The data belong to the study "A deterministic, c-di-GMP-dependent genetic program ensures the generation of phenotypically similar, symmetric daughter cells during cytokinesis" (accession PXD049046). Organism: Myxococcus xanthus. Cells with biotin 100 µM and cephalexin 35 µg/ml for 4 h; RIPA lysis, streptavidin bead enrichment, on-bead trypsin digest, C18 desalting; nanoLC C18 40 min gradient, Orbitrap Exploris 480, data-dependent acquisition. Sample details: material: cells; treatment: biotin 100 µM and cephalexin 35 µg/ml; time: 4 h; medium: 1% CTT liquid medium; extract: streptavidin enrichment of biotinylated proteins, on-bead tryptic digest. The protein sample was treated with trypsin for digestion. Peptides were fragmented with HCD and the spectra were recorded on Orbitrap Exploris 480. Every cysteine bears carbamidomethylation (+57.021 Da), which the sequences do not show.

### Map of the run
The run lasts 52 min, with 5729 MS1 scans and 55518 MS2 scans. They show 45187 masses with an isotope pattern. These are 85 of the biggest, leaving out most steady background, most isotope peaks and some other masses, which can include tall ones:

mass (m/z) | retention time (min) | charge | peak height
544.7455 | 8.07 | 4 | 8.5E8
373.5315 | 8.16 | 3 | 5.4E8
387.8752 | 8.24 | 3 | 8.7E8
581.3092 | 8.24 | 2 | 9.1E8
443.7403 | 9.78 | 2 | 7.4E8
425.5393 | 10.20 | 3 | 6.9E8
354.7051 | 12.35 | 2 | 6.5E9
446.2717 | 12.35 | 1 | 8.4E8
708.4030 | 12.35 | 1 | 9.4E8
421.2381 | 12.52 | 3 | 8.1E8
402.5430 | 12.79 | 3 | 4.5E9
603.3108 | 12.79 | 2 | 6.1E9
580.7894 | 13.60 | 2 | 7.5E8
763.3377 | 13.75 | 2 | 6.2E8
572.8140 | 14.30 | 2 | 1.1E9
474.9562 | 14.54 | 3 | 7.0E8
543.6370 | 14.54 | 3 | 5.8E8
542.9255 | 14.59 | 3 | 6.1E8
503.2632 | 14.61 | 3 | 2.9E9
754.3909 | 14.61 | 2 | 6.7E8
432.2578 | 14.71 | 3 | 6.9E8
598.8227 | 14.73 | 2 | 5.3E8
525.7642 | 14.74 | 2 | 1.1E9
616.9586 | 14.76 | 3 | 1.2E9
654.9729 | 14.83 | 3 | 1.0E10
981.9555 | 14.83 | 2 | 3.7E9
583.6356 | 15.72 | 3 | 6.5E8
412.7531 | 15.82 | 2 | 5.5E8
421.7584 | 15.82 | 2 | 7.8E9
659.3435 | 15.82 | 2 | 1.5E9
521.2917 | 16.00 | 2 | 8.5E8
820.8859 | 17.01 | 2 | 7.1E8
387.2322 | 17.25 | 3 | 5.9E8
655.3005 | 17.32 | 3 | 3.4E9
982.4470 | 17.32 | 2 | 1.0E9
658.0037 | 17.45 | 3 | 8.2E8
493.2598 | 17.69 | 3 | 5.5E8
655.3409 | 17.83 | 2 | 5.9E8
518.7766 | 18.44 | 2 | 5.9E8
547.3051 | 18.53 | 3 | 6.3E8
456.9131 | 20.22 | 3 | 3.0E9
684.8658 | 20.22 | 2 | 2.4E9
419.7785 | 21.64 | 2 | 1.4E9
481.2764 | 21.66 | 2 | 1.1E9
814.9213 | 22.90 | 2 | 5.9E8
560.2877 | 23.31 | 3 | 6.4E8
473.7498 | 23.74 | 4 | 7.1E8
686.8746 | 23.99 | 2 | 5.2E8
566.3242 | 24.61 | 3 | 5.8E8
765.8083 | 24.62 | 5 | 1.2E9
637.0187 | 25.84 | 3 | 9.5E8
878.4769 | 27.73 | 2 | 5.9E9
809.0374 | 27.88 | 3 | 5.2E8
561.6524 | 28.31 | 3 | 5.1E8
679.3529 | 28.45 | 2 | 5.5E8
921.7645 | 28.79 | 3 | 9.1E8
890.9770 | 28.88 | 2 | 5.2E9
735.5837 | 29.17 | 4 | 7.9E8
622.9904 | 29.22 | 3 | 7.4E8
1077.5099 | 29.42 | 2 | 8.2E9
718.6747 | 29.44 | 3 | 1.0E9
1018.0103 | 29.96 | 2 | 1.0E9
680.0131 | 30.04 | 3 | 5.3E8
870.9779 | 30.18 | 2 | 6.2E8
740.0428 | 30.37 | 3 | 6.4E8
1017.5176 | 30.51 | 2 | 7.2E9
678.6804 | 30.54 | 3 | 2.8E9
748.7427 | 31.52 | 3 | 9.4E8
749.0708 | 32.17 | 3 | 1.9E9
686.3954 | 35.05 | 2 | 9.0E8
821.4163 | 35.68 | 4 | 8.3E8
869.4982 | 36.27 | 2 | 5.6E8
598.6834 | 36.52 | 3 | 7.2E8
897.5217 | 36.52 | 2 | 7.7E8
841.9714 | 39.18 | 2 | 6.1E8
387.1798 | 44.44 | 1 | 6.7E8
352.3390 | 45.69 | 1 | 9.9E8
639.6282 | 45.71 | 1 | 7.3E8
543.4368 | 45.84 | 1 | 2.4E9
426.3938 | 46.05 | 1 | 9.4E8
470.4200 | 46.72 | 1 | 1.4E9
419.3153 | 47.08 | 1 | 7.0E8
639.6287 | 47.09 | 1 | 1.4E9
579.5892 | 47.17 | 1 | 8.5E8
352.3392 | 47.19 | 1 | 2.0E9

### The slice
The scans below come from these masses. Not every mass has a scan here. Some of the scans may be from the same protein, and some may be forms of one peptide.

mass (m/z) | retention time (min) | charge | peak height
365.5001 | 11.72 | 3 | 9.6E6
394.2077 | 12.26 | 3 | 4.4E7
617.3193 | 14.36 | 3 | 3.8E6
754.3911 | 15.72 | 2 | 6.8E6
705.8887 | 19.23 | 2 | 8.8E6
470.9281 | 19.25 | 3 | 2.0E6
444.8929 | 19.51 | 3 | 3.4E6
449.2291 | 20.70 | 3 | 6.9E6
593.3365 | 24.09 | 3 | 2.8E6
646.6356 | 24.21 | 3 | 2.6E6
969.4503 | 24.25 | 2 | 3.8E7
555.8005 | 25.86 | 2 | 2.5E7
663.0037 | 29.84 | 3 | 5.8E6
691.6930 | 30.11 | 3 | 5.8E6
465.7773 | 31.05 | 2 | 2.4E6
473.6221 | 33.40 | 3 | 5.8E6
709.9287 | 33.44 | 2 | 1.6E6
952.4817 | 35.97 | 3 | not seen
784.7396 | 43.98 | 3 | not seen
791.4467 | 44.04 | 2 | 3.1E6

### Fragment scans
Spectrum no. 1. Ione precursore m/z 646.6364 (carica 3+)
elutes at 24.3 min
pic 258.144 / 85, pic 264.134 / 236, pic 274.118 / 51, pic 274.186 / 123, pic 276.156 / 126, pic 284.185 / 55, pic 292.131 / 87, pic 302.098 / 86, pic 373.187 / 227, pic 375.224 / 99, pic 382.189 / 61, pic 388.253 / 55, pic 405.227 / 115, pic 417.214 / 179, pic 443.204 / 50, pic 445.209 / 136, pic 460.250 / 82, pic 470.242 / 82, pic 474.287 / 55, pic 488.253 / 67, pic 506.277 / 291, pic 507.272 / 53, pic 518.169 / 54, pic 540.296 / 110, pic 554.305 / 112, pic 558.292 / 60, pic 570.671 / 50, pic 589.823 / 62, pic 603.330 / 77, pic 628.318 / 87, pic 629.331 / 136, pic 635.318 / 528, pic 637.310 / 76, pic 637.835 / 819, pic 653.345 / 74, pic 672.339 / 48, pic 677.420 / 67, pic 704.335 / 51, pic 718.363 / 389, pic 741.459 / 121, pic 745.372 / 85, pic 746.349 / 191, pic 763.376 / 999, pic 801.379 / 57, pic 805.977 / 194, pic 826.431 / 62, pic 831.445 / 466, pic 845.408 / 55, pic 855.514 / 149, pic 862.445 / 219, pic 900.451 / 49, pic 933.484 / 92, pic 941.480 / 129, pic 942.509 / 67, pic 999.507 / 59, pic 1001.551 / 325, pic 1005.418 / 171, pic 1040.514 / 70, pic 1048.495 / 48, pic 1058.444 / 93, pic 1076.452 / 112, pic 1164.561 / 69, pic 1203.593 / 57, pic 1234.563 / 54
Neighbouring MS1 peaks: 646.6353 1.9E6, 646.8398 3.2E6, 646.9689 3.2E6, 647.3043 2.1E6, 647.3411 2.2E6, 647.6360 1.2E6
Interpreted peaks: 274.19 y2 | 405.23 y3 | 506.28 y4 | 635.32 y5 | 763.38 y6 | 382.19 y6++ | 862.45 y7 | 933.48 y8 | 1048.50 y9 | 1234.56 y11 | 488.25 b5 | 704.34 b7 | 1005.42 b10 | 1076.45 b11 | 745.37 y6-H2O | 746.35 y6-NH3 | 373.19 y6-H2O++ | 845.41 y7-NH3 | 470.24 b5-H2O | 1058.44 b11-H2O | 258.14 LGS internal | 302.10 ADD internal
Assignment: MLGSVSEADDAVQETMVR
Probability correct: 99%
Lower-ranked matches: n/a
From: RNA polymerase sigma-70 factor, ECF subfamily (MXAN_6058, Q1CZI0)

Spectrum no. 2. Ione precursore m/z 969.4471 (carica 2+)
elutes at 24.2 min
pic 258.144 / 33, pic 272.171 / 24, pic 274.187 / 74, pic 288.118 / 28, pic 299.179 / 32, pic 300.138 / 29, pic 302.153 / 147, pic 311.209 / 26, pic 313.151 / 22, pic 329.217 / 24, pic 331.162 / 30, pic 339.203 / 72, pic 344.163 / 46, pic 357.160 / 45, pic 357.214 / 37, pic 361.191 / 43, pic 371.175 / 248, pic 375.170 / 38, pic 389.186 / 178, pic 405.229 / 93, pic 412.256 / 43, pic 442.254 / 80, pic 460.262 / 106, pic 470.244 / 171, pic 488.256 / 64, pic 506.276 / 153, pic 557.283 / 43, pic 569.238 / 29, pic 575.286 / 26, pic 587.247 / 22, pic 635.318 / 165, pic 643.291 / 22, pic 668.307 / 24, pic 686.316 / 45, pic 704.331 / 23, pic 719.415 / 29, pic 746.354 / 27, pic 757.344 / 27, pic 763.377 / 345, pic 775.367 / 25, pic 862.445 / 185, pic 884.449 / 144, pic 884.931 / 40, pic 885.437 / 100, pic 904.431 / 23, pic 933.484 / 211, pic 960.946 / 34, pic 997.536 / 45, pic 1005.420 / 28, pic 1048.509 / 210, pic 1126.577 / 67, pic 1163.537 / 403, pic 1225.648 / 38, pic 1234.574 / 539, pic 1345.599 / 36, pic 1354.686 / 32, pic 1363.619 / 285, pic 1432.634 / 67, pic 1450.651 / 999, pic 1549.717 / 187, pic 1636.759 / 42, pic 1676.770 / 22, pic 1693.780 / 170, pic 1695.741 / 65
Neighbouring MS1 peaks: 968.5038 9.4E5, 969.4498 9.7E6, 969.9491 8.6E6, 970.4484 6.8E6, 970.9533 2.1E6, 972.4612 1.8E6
Same neutral mass as scan 1, at another charge and at about the same time. Recurring here: that scan's y3, y4, y5, y6, y7, y8, y9 and y11.
Interpreted peaks: 274.19 y2 | 405.23 y3 | 506.28 y4 | 635.32 y5 | 763.38 y6 | 862.45 y7 | 933.48 y8 | 1048.51 y9 | 1163.54 y10 | 1234.57 y11 | 1363.62 y12 | 1450.65 y13 | 1549.72 y14 | 1636.76 y15 | 1693.78 y16 | 302.15 b3 | 389.19 b4 | 488.26 b5 | 575.29 b6 | 704.33 b7 | 775.37 b8 | 1005.42 b10 | 1432.63 b14 | 746.35 y6-NH3 | 1345.60 y12-H2O | 371.18 b4-H2O | 470.24 b5-H2O | 686.32 b7-H2O | 361.19 a4 | 460.26 a5 | 960.95 precursor-NH3++ | 258.14 LGS internal | 288.12 SEA internal | 331.16 GSVS internal | 357.21 LGSV internal
Assignment: MLGSVSEADDAVQETMVR
Probability correct: 99%
Lower-ranked matches: n/a
From: RNA polymerase sigma-70 factor, ECF subfamily (MXAN_6058, Q1CZI0)

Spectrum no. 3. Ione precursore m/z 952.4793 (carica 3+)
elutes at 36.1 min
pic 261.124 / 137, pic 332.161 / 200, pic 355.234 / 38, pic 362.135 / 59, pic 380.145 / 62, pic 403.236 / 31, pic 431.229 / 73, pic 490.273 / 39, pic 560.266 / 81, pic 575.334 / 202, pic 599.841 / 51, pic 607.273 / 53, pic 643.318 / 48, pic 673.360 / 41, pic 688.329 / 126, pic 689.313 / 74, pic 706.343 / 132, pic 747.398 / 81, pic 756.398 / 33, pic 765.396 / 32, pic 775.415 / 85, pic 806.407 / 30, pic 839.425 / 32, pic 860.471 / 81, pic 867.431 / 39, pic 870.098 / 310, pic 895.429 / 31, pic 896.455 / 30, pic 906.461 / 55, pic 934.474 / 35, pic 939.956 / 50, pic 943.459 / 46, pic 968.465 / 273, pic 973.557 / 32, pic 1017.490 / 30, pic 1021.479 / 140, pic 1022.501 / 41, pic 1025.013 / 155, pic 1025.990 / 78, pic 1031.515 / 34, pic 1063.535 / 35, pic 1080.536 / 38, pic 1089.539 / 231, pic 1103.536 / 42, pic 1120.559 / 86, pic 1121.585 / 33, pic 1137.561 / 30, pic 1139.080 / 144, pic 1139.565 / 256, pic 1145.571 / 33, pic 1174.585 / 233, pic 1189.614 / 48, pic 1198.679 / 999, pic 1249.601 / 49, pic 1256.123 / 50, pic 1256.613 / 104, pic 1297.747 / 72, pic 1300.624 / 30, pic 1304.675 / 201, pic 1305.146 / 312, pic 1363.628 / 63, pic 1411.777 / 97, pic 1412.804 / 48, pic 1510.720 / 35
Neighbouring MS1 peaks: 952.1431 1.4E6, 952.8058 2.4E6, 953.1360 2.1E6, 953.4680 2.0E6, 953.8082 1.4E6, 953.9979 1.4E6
Interpreted peaks: 575.33 y5 | 939.96 y16++ | 968.47 y17++ | 1025.01 y18++ | 1089.54 y19++ | 1139.08 y20++ | 1174.59 y21++ | 1256.12 y22++ | 870.10 y23+++ | 806.41 b7 | 1080.54 y19-H2O++ | 332.16 PYA internal | 431.23 VPYA internal | 673.36 PYAVEL internal
Assignment: FVPYAVELGCVVSIEDRTEDGPVFR with an M+1 precursor
Probability correct: 90%
Lower-ranked matches: n/a
From: DUF4139 domain-containing protein (MXAN_0657, Q1DEJ8)

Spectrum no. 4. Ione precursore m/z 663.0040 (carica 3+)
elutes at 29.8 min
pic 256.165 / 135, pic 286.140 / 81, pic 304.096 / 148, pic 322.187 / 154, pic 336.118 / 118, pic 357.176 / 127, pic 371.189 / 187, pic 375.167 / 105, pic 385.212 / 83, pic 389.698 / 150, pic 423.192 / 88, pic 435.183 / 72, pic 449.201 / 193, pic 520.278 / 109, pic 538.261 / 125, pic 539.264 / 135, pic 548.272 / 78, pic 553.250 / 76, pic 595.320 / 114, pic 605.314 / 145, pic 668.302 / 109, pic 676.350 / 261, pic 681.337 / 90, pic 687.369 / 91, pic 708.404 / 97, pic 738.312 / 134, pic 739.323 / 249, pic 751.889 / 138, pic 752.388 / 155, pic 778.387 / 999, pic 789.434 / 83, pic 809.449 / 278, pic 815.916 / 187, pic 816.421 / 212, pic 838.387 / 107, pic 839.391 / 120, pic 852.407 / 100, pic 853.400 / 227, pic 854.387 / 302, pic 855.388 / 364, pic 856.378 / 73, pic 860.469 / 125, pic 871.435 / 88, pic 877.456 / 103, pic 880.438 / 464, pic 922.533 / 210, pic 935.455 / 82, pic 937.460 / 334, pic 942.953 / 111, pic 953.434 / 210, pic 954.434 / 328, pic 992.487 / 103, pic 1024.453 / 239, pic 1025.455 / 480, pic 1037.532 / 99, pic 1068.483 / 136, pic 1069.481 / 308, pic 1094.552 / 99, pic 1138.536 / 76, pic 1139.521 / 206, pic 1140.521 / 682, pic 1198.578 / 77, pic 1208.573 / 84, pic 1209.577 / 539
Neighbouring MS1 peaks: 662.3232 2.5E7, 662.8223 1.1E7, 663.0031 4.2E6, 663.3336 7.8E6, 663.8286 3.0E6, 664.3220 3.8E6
Interpreted peaks: 605.31 y5 | 676.35 y6 | 789.43 y7 | 860.47 y8 | 687.37 y12++ | 751.89 y13++ | 815.92 y14++ | 880.44 y15++ | 937.46 y16++ | 357.18 b3 | 1198.58 b10 | 871.44 y15-H2O++ | 752.39 y13++ isotope | 816.42 y14++ isotope
Assignment: LNEQEDRLEAIASELEK
Probability correct: 99%
Lower-ranked matches: n/a
From: DUF4139 domain-containing protein (MXAN_0657, Q1DEJ8)

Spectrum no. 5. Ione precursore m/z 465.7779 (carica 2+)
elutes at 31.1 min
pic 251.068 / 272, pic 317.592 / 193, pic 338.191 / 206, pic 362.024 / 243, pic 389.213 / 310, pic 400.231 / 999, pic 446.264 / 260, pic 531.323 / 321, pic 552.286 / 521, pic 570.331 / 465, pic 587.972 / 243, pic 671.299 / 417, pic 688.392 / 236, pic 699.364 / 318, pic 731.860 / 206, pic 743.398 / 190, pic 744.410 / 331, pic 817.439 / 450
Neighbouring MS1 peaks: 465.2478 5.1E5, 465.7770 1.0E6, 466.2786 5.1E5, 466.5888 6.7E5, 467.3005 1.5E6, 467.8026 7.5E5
Interpreted peaks: none
Assignment: unknown

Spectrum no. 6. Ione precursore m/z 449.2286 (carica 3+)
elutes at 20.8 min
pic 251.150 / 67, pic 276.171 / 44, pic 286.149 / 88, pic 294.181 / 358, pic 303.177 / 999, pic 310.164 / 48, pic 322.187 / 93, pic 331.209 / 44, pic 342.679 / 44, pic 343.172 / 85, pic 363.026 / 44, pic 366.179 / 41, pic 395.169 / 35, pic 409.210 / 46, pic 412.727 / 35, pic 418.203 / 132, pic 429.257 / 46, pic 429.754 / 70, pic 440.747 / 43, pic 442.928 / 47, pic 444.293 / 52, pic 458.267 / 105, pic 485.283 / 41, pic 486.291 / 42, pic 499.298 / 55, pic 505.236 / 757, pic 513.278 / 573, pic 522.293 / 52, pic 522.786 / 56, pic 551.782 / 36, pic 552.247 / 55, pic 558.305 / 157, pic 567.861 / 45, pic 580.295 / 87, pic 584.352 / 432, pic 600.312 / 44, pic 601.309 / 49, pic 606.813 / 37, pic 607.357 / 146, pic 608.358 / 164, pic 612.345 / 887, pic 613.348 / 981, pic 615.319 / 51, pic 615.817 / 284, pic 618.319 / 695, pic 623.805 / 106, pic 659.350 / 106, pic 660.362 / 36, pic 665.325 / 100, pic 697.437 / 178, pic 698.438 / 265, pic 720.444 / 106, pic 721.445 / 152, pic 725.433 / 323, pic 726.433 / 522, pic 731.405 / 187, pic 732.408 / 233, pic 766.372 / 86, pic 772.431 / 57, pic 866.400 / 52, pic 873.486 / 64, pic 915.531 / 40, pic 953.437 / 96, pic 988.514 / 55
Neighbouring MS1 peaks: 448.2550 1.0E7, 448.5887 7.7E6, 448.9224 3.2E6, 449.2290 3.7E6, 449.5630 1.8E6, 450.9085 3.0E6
Interpreted peaks: 294.18 y2 | 409.21 y3 | 522.29 y4 | 659.35 y5 | 772.43 y6 | 873.49 y7 | 988.51 y8 | 551.78 y9++ | 580.30 y10++ | 623.81 y11++ | 276.17 y2-H2O
Assignment: VSGNDTLHLDFK
Probability correct: 90%
Lower-ranked matches: n/a
From: DUF4139 domain-containing protein (MXAN_0657, Q1DEJ8)
Probably mixed in: RGEIGVILSDQR/3 at m/z 448.25, with 303.18 y2 | 343.17 b3 | 418.20 y3 | 505.24 y4 | 513.28 b5 | 612.35 b6 | 618.32 y5 | 725.43 b7 | 731.41 y6

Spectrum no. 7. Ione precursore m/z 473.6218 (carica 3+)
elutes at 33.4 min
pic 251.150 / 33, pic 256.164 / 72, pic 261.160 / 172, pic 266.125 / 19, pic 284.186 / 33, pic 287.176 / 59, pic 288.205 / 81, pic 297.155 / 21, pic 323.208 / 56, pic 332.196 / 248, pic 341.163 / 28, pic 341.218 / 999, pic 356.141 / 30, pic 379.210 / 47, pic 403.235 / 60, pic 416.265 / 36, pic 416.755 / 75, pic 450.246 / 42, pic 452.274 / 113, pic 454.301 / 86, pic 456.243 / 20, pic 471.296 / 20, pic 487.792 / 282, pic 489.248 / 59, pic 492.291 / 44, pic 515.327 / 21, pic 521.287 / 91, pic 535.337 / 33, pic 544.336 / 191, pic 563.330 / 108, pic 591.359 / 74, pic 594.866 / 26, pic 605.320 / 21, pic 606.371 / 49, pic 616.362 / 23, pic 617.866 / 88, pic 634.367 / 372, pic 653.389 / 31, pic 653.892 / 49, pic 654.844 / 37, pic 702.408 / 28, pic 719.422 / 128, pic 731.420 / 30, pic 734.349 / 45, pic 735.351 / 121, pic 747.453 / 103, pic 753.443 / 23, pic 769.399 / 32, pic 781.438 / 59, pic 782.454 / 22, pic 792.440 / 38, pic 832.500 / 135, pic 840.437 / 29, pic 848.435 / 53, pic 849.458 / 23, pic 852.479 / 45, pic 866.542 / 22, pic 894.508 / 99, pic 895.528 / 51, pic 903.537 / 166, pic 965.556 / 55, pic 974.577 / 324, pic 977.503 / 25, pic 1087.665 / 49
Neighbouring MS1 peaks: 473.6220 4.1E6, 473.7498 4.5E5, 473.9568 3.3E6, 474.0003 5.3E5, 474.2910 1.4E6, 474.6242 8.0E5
Interpreted peaks: 341.22 y3 | 454.30 y4 | 591.36 y5 | 719.42 y6 | 832.50 y7 | 416.76 y7++ | 903.54 y8 | 452.27 y8++ | 974.58 y9 | 487.79 y9++ | 1087.67 y10 | 544.34 y10++ | 617.87 y11++ | 653.39 y12++ | 332.20 b3 | 965.56 b9 | 323.21 y3-H2O | 251.15 HL internal | 256.16 LAA internal | 261.16 FL internal | 266.13 QH internal | 379.21 LQH internal | 403.24 AFLA internal | 450.25 ALQH internal | 492.29 LQHL internal | 653.89 y12++ isotope
Assignment: LAFLAALQHLPPK
Probability correct: 99%
Lower-ranked matches: n/a
From: RNA polymerase sigma-70 factor, ECF subfamily (MXAN_6058, Q1CZI0)

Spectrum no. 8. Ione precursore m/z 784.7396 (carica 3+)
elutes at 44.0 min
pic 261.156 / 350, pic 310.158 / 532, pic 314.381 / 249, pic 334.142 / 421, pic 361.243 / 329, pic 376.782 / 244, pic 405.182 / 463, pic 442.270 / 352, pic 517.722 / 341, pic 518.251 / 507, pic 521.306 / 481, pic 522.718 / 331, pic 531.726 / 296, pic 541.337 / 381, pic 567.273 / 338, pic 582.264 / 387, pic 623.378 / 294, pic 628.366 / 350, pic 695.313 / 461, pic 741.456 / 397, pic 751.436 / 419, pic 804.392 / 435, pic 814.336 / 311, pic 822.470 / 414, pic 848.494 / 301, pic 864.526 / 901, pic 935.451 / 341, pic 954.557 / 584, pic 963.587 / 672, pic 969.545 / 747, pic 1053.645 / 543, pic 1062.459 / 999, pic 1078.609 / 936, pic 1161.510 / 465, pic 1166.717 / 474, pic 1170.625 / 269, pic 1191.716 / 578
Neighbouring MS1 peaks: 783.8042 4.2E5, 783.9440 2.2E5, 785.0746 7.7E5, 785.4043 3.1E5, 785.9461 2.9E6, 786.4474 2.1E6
Interpreted peaks: 361.24 y3 | 623.38 y5 | 751.44 y6 | 864.53 y7 | 963.59 y8 | 1078.61 y9 | 1191.72 y10 | 814.34 b8 | 1062.46 b10 | 531.73 b10++ | 1161.51 b11 | 695.31 b13++ | 522.72 b10-H2O++
Assignment: GPASRDDDTFVLDVIQYVLTK
Probability correct: 90%
Lower-ranked matches: n/a
From: Peptidase, M16 (Pitrilysin) family (MXAN_3712, Q1D625)

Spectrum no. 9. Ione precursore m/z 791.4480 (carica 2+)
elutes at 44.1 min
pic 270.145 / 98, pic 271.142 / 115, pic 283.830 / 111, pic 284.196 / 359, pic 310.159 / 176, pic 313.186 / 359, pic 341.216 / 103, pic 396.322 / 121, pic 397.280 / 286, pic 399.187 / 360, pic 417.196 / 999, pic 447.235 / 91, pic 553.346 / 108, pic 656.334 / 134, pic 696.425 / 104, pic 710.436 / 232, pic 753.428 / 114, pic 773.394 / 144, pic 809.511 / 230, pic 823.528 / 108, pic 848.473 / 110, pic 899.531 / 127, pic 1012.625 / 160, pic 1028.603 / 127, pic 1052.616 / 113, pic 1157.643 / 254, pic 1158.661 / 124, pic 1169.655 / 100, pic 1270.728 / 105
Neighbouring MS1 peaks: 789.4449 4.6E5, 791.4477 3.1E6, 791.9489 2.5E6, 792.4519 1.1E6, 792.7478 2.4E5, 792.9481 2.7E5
Interpreted peaks: 417.20 y4 | 284.20 b3 | 397.28 b4 | 710.44 b7 | 809.51 b8 | 399.19 y4-H2O | 270.15 PAT internal
Assignment: AVLLLAEVLGWPATE
Probability correct: 90%
Lower-ranked matches: n/a
From: RNA polymerase sigma-70 factor, ECF subfamily (MXAN_6058, Q1CZI0)

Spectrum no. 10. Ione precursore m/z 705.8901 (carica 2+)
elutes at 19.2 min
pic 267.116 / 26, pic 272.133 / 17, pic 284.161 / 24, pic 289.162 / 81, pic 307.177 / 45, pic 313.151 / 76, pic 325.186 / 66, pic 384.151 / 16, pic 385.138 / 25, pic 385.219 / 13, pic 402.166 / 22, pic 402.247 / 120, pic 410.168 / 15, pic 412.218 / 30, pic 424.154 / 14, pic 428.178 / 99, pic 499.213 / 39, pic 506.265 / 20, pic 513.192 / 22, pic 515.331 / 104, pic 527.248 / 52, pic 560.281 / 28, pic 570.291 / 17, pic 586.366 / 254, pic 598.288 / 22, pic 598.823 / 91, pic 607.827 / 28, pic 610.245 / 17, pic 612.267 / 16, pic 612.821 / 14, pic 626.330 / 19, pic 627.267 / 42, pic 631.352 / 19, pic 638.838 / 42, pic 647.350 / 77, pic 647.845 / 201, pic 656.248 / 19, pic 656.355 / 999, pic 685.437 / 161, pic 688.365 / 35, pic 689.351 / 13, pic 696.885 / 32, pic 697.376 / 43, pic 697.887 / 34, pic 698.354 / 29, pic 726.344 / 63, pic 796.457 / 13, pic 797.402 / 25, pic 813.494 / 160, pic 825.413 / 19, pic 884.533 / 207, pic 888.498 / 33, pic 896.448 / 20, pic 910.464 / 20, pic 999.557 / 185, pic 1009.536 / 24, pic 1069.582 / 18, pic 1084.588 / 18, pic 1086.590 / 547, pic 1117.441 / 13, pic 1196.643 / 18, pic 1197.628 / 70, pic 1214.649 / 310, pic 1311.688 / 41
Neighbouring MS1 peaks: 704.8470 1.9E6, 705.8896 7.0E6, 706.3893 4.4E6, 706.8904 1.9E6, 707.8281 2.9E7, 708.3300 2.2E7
Interpreted peaks: 289.16 y2 | 402.25 y3 | 515.33 y4 | 586.37 y5 | 685.44 y6 | 813.49 y7 | 884.53 y8 | 999.56 y9 | 1086.59 y10 | 1214.65 y11 | 607.83 y11++ | 1311.69 y12 | 656.36 y12++ | 325.19 b3 | 412.22 b4 | 527.25 b5 | 598.29 b6 | 726.34 b7 | 825.41 b8 | 896.45 b9 | 1009.54 b10 | 272.13 y2-NH3 | 385.22 y3-NH3 | 1196.64 y11-H2O | 1197.63 y11-NH3 | 598.82 y11-H2O++ | 647.35 y12-H2O++ | 647.85 y12-NH3++ | 307.18 b3-H2O | 570.29 a6 | 696.89 precursor-H2O++ | 697.38 precursor-NH3++ | 313.15 PQS internal | 428.18 PQSD internal | 499.21 PQSDA internal
Assignment: VPQSDAQVALLNR
Probability correct: 99%
Lower-ranked matches: n/a
From: RNA polymerase sigma-70 factor, ECF subfamily (MXAN_6058, Q1CZI0)

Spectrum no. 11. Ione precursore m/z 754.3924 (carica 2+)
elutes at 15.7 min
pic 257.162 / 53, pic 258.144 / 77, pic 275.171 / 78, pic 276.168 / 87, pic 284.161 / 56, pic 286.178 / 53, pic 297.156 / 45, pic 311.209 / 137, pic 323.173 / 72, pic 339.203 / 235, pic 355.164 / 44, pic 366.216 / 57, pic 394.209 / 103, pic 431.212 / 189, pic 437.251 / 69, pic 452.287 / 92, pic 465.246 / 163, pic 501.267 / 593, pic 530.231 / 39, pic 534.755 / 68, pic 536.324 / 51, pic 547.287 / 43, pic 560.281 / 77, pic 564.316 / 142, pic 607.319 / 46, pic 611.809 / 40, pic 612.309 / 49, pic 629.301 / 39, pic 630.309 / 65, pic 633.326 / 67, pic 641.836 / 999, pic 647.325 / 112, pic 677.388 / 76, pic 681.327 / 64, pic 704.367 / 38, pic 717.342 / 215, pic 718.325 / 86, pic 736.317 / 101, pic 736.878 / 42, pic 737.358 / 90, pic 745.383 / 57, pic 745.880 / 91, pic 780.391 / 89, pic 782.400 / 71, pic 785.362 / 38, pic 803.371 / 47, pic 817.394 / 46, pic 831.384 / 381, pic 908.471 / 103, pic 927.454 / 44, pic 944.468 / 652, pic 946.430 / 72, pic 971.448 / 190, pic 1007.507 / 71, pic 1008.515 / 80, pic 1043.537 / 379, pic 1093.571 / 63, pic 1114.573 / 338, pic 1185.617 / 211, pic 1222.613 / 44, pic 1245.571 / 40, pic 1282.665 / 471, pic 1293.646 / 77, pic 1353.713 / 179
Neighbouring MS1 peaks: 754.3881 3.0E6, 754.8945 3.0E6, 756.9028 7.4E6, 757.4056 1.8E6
Interpreted peaks: 275.17 y2 | 501.27 y4 | 630.31 y5 | 717.34 y6 | 831.38 y7 | 944.47 y8 | 1043.54 y9 | 1114.57 y10 | 1185.62 y11 | 1282.67 y12 | 641.84 y12++ | 1353.71 y13 | 323.17 b4 | 394.21 b5 | 465.25 b6 | 564.32 b7 | 1007.51 b11 | 257.16 y2-H2O | 258.14 y2-NH3 | 633.33 y12-NH3++ | 366.22 a5 | 437.25 a6 | 745.38 precursor-H2O++ | 745.88 precursor-NH3++ | 339.20 PAAV internal | 355.16 PEQ internal | 452.29 PAAVL internal | 1008.52 b11 isotope
Assignment: GPAPAAVLNSEPEQK
Probability correct: 99%
Lower-ranked matches: n/a
From: Peptidase, M16 (Pitrilysin) family (MXAN_3712, Q1D625)

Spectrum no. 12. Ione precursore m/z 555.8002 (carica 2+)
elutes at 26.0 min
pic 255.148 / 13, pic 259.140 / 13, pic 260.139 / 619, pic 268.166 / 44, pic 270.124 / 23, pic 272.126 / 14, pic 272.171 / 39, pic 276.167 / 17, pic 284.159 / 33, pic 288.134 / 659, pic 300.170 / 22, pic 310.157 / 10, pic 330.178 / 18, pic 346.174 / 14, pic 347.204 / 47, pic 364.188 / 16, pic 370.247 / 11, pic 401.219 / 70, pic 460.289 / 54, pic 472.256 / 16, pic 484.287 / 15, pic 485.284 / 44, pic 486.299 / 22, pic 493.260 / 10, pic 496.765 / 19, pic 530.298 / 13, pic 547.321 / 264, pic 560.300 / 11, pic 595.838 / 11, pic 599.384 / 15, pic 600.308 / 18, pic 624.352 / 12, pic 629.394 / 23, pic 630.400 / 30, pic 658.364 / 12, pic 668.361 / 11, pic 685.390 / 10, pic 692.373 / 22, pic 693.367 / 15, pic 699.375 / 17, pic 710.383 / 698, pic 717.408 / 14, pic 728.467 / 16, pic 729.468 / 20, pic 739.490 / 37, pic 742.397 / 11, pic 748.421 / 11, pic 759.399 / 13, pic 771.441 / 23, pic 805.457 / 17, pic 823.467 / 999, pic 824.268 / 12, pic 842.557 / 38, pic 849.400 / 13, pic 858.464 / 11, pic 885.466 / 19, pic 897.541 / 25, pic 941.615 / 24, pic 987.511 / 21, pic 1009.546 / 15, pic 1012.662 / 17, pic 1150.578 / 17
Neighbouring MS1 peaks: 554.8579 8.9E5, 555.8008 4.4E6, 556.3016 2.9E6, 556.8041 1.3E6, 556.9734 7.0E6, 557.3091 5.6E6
Interpreted peaks: 276.17 y2 | 347.20 y3 | 460.29 y4 | 547.32 y5 | 710.38 y6 | 823.47 y7 | 1009.55 y8 | 288.13 b2 | 401.22 b3 | 259.14 y2-NH3 | 330.18 y3-NH3 | 530.30 y5-NH3 | 692.37 y6-H2O | 805.46 y7-H2O | 496.77 y8-NH3++ | 270.12 b2-H2O | 260.14 a2 | 300.17 WL internal | 346.17 LYS-H2O internal | 364.19 LYS internal
Assignment: TWLYSIATR
Probability correct: 99%
Lower-ranked matches: n/a
From: RNA polymerase sigma-70 factor, ECF subfamily (MXAN_6058, Q1CZI0)
Probably mixed in: IDGVMYEVMRPPMK/3 at m/z 555.94, with 472.26 y4 | 759.40 y6 | 858.46 y7 | 987.51 y8 | 1150.58 y9

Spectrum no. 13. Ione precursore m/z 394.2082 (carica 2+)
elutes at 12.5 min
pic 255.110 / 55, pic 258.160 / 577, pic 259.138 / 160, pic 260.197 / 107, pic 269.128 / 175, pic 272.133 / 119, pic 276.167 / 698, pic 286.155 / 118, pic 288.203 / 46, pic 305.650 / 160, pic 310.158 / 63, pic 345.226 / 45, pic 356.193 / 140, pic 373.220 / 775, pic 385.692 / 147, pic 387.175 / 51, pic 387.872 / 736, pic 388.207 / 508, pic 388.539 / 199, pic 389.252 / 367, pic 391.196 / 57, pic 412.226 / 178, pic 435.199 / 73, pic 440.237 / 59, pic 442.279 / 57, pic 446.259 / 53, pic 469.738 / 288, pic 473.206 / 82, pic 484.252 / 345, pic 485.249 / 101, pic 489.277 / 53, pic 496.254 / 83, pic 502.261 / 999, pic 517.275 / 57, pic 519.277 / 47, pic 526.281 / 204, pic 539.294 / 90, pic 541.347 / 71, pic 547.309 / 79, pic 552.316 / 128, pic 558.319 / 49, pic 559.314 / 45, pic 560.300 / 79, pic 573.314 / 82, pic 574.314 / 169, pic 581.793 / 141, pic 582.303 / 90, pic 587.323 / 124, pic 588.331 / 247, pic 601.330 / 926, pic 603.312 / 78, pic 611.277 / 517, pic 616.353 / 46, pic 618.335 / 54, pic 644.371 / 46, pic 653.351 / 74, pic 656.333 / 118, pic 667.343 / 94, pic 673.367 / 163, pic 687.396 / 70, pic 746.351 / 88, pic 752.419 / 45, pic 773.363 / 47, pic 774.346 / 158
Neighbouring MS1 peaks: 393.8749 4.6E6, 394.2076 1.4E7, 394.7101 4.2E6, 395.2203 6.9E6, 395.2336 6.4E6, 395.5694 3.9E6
Interpreted peaks: 559.31 y5 | 673.37 y6 | 484.25 b5 | 286.16 y2-H2O | 656.33 y6-NH3 | 272.13 a3 | 385.69 precursor-NH3++
Assignment: NNAALER
Probability correct: 30%
Lower-ranked matches: n/a
From: DUF1109 domain-containing protein (HNV28_35420, A0A7Y4IQQ9), if the peptide is right

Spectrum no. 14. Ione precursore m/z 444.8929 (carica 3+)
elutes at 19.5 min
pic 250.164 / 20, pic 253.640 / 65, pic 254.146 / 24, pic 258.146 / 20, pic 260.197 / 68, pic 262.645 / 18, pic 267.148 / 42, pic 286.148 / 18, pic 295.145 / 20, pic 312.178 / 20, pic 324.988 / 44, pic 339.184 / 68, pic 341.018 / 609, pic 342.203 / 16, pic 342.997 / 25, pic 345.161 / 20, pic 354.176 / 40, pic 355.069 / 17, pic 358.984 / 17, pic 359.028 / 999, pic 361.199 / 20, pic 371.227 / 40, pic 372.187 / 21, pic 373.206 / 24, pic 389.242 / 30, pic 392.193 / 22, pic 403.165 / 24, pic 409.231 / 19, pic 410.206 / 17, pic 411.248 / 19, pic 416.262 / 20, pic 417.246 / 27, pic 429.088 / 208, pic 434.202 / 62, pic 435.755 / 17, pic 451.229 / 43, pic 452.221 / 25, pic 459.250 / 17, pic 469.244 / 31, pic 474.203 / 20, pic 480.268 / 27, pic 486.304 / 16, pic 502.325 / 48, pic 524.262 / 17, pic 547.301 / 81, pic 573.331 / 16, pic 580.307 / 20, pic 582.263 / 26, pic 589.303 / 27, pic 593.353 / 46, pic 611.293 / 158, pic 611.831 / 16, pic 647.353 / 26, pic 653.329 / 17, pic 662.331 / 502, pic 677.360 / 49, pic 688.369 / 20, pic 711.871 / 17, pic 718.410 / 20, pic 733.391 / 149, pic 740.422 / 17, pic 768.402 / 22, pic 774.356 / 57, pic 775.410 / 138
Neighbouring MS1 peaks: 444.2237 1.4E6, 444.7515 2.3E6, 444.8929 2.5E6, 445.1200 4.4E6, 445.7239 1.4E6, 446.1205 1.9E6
Interpreted peaks: 260.20 y2 | 389.24 y3 | 502.33 y4 | 733.39 y6 | 258.15 b2 | 372.19 b3 | 469.24 b4 | 371.23 y3-H2O | 354.18 b3-H2O | 451.23 b4-H2O | 452.22 b4-NH3 | 582.26 b5-H2O
Assignment: EKNPMACIELK
Probability correct: 90%
Lower-ranked matches: n/a
From: DUF4139 domain-containing protein (MXAN_0657, Q1DEJ8)

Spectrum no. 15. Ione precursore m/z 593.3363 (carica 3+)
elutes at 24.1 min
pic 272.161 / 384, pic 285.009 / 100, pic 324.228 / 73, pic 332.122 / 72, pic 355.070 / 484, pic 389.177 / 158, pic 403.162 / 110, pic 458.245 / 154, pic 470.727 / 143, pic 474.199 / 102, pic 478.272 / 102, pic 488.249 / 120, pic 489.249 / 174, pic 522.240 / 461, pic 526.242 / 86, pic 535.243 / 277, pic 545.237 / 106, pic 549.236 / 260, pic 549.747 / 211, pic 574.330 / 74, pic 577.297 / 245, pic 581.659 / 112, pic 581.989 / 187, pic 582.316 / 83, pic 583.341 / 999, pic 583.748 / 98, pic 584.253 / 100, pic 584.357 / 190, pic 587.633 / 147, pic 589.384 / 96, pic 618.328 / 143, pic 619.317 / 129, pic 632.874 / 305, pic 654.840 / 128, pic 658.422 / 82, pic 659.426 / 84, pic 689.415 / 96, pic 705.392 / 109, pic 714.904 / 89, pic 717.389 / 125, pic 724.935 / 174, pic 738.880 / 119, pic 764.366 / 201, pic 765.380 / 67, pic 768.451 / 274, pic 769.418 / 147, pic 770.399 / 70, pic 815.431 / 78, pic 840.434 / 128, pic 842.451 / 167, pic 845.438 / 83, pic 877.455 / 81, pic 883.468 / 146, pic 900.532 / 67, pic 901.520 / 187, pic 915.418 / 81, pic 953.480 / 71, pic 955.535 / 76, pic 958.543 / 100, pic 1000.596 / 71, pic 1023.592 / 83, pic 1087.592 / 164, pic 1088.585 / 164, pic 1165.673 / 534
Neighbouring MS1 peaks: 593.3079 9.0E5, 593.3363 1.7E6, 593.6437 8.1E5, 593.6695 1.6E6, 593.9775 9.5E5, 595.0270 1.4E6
Interpreted peaks: 577.30 y5 | 705.39 y6 | 842.45 y7 | 955.54 y8 | 478.27 y8++ | 1165.67 y10 | 583.34 y10++ | 632.87 y11++ | 689.42 y12++ | 724.94 y13++ | 768.45 y14++ | 574.33 y10-H2O++ | 714.90 b13-NH3++ | 272.16 SAL internal | 324.23 PIL internal | 589.38 PILHK internal
Assignment: NQSALVPILHKPFEGK
Probability correct: 99%
Lower-ranked matches: n/a
From: DUF4139 domain-containing protein (MXAN_0657, Q1DEJ8)
Probably mixed in: EGYAAAKPIILEPMM[Oxidation]K/3 at m/z 593.31, with 522.24 y4 | 764.37 y6 | 877.46 y7 | 1087.59 y9

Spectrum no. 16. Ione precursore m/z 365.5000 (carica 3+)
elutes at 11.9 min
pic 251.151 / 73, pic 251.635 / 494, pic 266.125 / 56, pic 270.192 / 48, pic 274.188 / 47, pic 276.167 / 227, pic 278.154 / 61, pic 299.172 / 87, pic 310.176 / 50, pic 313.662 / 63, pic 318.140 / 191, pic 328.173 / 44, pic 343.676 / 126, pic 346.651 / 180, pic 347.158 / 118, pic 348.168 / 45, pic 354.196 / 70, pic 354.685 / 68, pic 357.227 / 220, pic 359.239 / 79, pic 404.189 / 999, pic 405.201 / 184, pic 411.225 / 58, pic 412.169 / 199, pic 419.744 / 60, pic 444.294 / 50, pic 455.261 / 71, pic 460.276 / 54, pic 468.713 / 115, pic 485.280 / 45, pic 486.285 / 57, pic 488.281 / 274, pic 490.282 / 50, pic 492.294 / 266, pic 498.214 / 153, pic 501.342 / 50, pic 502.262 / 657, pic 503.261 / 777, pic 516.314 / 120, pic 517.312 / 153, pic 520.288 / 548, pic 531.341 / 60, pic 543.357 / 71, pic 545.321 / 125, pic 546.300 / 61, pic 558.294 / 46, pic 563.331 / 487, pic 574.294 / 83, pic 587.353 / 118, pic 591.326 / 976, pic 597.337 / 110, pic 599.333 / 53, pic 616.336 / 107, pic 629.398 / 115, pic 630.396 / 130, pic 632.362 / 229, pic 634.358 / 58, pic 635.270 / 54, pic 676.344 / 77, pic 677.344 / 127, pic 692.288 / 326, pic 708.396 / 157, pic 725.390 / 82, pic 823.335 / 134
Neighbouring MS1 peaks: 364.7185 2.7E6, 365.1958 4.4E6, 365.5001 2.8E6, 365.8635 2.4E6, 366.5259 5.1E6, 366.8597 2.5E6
Interpreted peaks: 498.21 y3 | 635.27 y4 | 318.14 y4++ | 692.29 y5 | 346.65 y5++ | 823.34 y6 | 412.17 y6++ | 468.71 y7++
Assignment: SALMGHCYR
Probability correct: 90%
Lower-ranked matches: n/a
From: RNA polymerase sigma-70 factor, ECF subfamily (MXAN_6058, Q1CZI0)

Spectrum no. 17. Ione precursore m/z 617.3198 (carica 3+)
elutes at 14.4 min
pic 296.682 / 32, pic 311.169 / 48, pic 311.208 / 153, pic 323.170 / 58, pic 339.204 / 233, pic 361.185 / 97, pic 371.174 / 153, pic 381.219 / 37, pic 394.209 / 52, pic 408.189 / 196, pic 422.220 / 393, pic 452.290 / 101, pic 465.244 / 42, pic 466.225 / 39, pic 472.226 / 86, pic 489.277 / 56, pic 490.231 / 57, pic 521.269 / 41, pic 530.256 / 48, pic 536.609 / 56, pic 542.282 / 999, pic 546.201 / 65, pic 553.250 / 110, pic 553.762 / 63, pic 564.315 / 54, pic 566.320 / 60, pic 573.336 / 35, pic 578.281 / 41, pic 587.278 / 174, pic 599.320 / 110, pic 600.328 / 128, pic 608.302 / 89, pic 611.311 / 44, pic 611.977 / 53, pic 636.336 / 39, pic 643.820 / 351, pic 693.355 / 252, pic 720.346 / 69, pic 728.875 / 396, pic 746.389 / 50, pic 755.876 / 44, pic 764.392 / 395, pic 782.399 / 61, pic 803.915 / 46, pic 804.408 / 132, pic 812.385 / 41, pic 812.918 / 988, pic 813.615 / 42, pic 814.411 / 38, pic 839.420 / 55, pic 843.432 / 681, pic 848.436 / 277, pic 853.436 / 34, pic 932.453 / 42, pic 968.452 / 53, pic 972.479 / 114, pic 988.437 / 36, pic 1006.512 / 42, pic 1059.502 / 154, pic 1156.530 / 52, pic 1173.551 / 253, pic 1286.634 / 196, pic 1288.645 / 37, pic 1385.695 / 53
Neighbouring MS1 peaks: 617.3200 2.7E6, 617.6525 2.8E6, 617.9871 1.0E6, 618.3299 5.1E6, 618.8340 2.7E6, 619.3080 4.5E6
Against scan 11, the neutral mass is about 342.17 Da heavier. The peaks in common include scan 11's b4, b5, b6 and b7. Moved by the same mass: scan 11's y4 to 843.43 (y7 here), y5 to 972.48 (y8 here), y6 to 1059.50 (y9 here), y7 to 1173.55 (y10 here), y8 to 1286.63 (y11 here).
Interpreted peaks: 361.19 y3 | 489.28 y4 | 843.43 y7 | 422.22 y7++ | 972.48 y8 | 1059.50 y9 | 530.26 y9++ | 1173.55 y10 | 587.28 y10++ | 1286.63 y11 | 643.82 y11++ | 1385.70 y12 | 693.36 y12++ | 728.88 y13++ | 764.39 y14++ | 812.92 y15++ | 542.28 y15+++ | 848.44 y16++ | 323.17 b4 | 394.21 b5 | 465.24 b6 | 564.32 b7 | 599.32 y5-H2O | 1156.53 y10-NH3 | 755.88 y14-NH3++ | 803.92 y15-H2O++ | 804.41 y15-NH3++ | 611.31 precursor-H2O+++ | 311.17 APAA internal | 339.20 PAAV internal | 452.29 PAAVL internal
Assignment: GPAPAAVLNSEPEQKGER
Probability correct: 99%
Lower-ranked matches: n/a
From: Peptidase, M16 (Pitrilysin) family (MXAN_3712, Q1D625)

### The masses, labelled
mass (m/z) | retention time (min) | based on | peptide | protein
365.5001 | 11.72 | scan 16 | SALMGHCYR | RNA polymerase sigma-70 factor, ECF subfamily (Q1CZI0)
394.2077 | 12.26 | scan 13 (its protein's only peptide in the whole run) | NNAALER (only a guess) | DUF1109 domain-containing protein (A0A7Y4IQQ9), if the peptide is right (rests on one peptide)
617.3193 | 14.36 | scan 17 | GPAPAAVLNSEPEQKGER | Peptidase, M16 (Pitrilysin) family (Q1D625)
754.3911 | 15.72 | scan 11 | GPAPAAVLNSEPEQK | Peptidase, M16 (Pitrilysin) family (Q1D625)
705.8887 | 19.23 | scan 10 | VPQSDAQVALLNR | RNA polymerase sigma-70 factor, ECF subfamily (Q1CZI0)
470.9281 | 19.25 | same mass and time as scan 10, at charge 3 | VPQSDAQVALLNR | RNA polymerase sigma-70 factor, ECF subfamily (Q1CZI0)
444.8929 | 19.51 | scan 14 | EKNPMACIELK | DUF4139 domain-containing protein (Q1DEJ8)
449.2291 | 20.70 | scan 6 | VSGNDTLHLDFK | DUF4139 domain-containing protein (Q1DEJ8)
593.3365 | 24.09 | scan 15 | NQSALVPILHKPFEGK | DUF4139 domain-containing protein (Q1DEJ8)
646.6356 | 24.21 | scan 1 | MLGSVSEADDAVQETMVR | RNA polymerase sigma-70 factor, ECF subfamily (Q1CZI0)
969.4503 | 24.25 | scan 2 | MLGSVSEADDAVQETMVR | RNA polymerase sigma-70 factor, ECF subfamily (Q1CZI0)
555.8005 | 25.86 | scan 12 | TWLYSIATR | RNA polymerase sigma-70 factor, ECF subfamily (Q1CZI0)
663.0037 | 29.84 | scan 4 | LNEQEDRLEAIASELEK | DUF4139 domain-containing protein (Q1DEJ8)
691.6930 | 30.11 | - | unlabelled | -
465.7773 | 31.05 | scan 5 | unlabelled | -
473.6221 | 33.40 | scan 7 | LAFLAALQHLPPK | RNA polymerase sigma-70 factor, ECF subfamily (Q1CZI0)
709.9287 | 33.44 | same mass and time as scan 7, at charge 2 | LAFLAALQHLPPK | RNA polymerase sigma-70 factor, ECF subfamily (Q1CZI0)
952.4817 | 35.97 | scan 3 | FVPYAVELGCVVSIEDRTEDGPVFR with an M+1 precursor | DUF4139 domain-containing protein (Q1DEJ8)
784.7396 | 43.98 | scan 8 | GPASRDDDTFVLDVIQYVLTK | Peptidase, M16 (Pitrilysin) family (Q1D625)
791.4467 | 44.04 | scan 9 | AVLLLAEVLGWPATE | RNA polymerase sigma-70 factor, ECF subfamily (Q1CZI0)

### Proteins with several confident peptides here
- Scans 1, 2, 7, 9, 10, 12 and 16: 6 peptides of RNA polymerase sigma-70 factor, ECF subfamily (MXAN_6058, Q1CZI0). These scans cover residues 20-46, 62-70, 134-146, 149-163 and 198-210 of its 326 residues.
- Scans 3, 4, 6, 14 and 15: 5 peptides of DUF4139 domain-containing protein (MXAN_0657, Q1DEJ8). These scans cover residues 39-50, 375-390, 401-411, 447-471 and 640-656 of its 681 residues.
- Scans 8, 11 and 17: 3 peptides of Peptidase, M16 (Pitrilysin) family (MXAN_3712, Q1D625). These scans cover residues 234-251 and 270-290 of its 437 residues.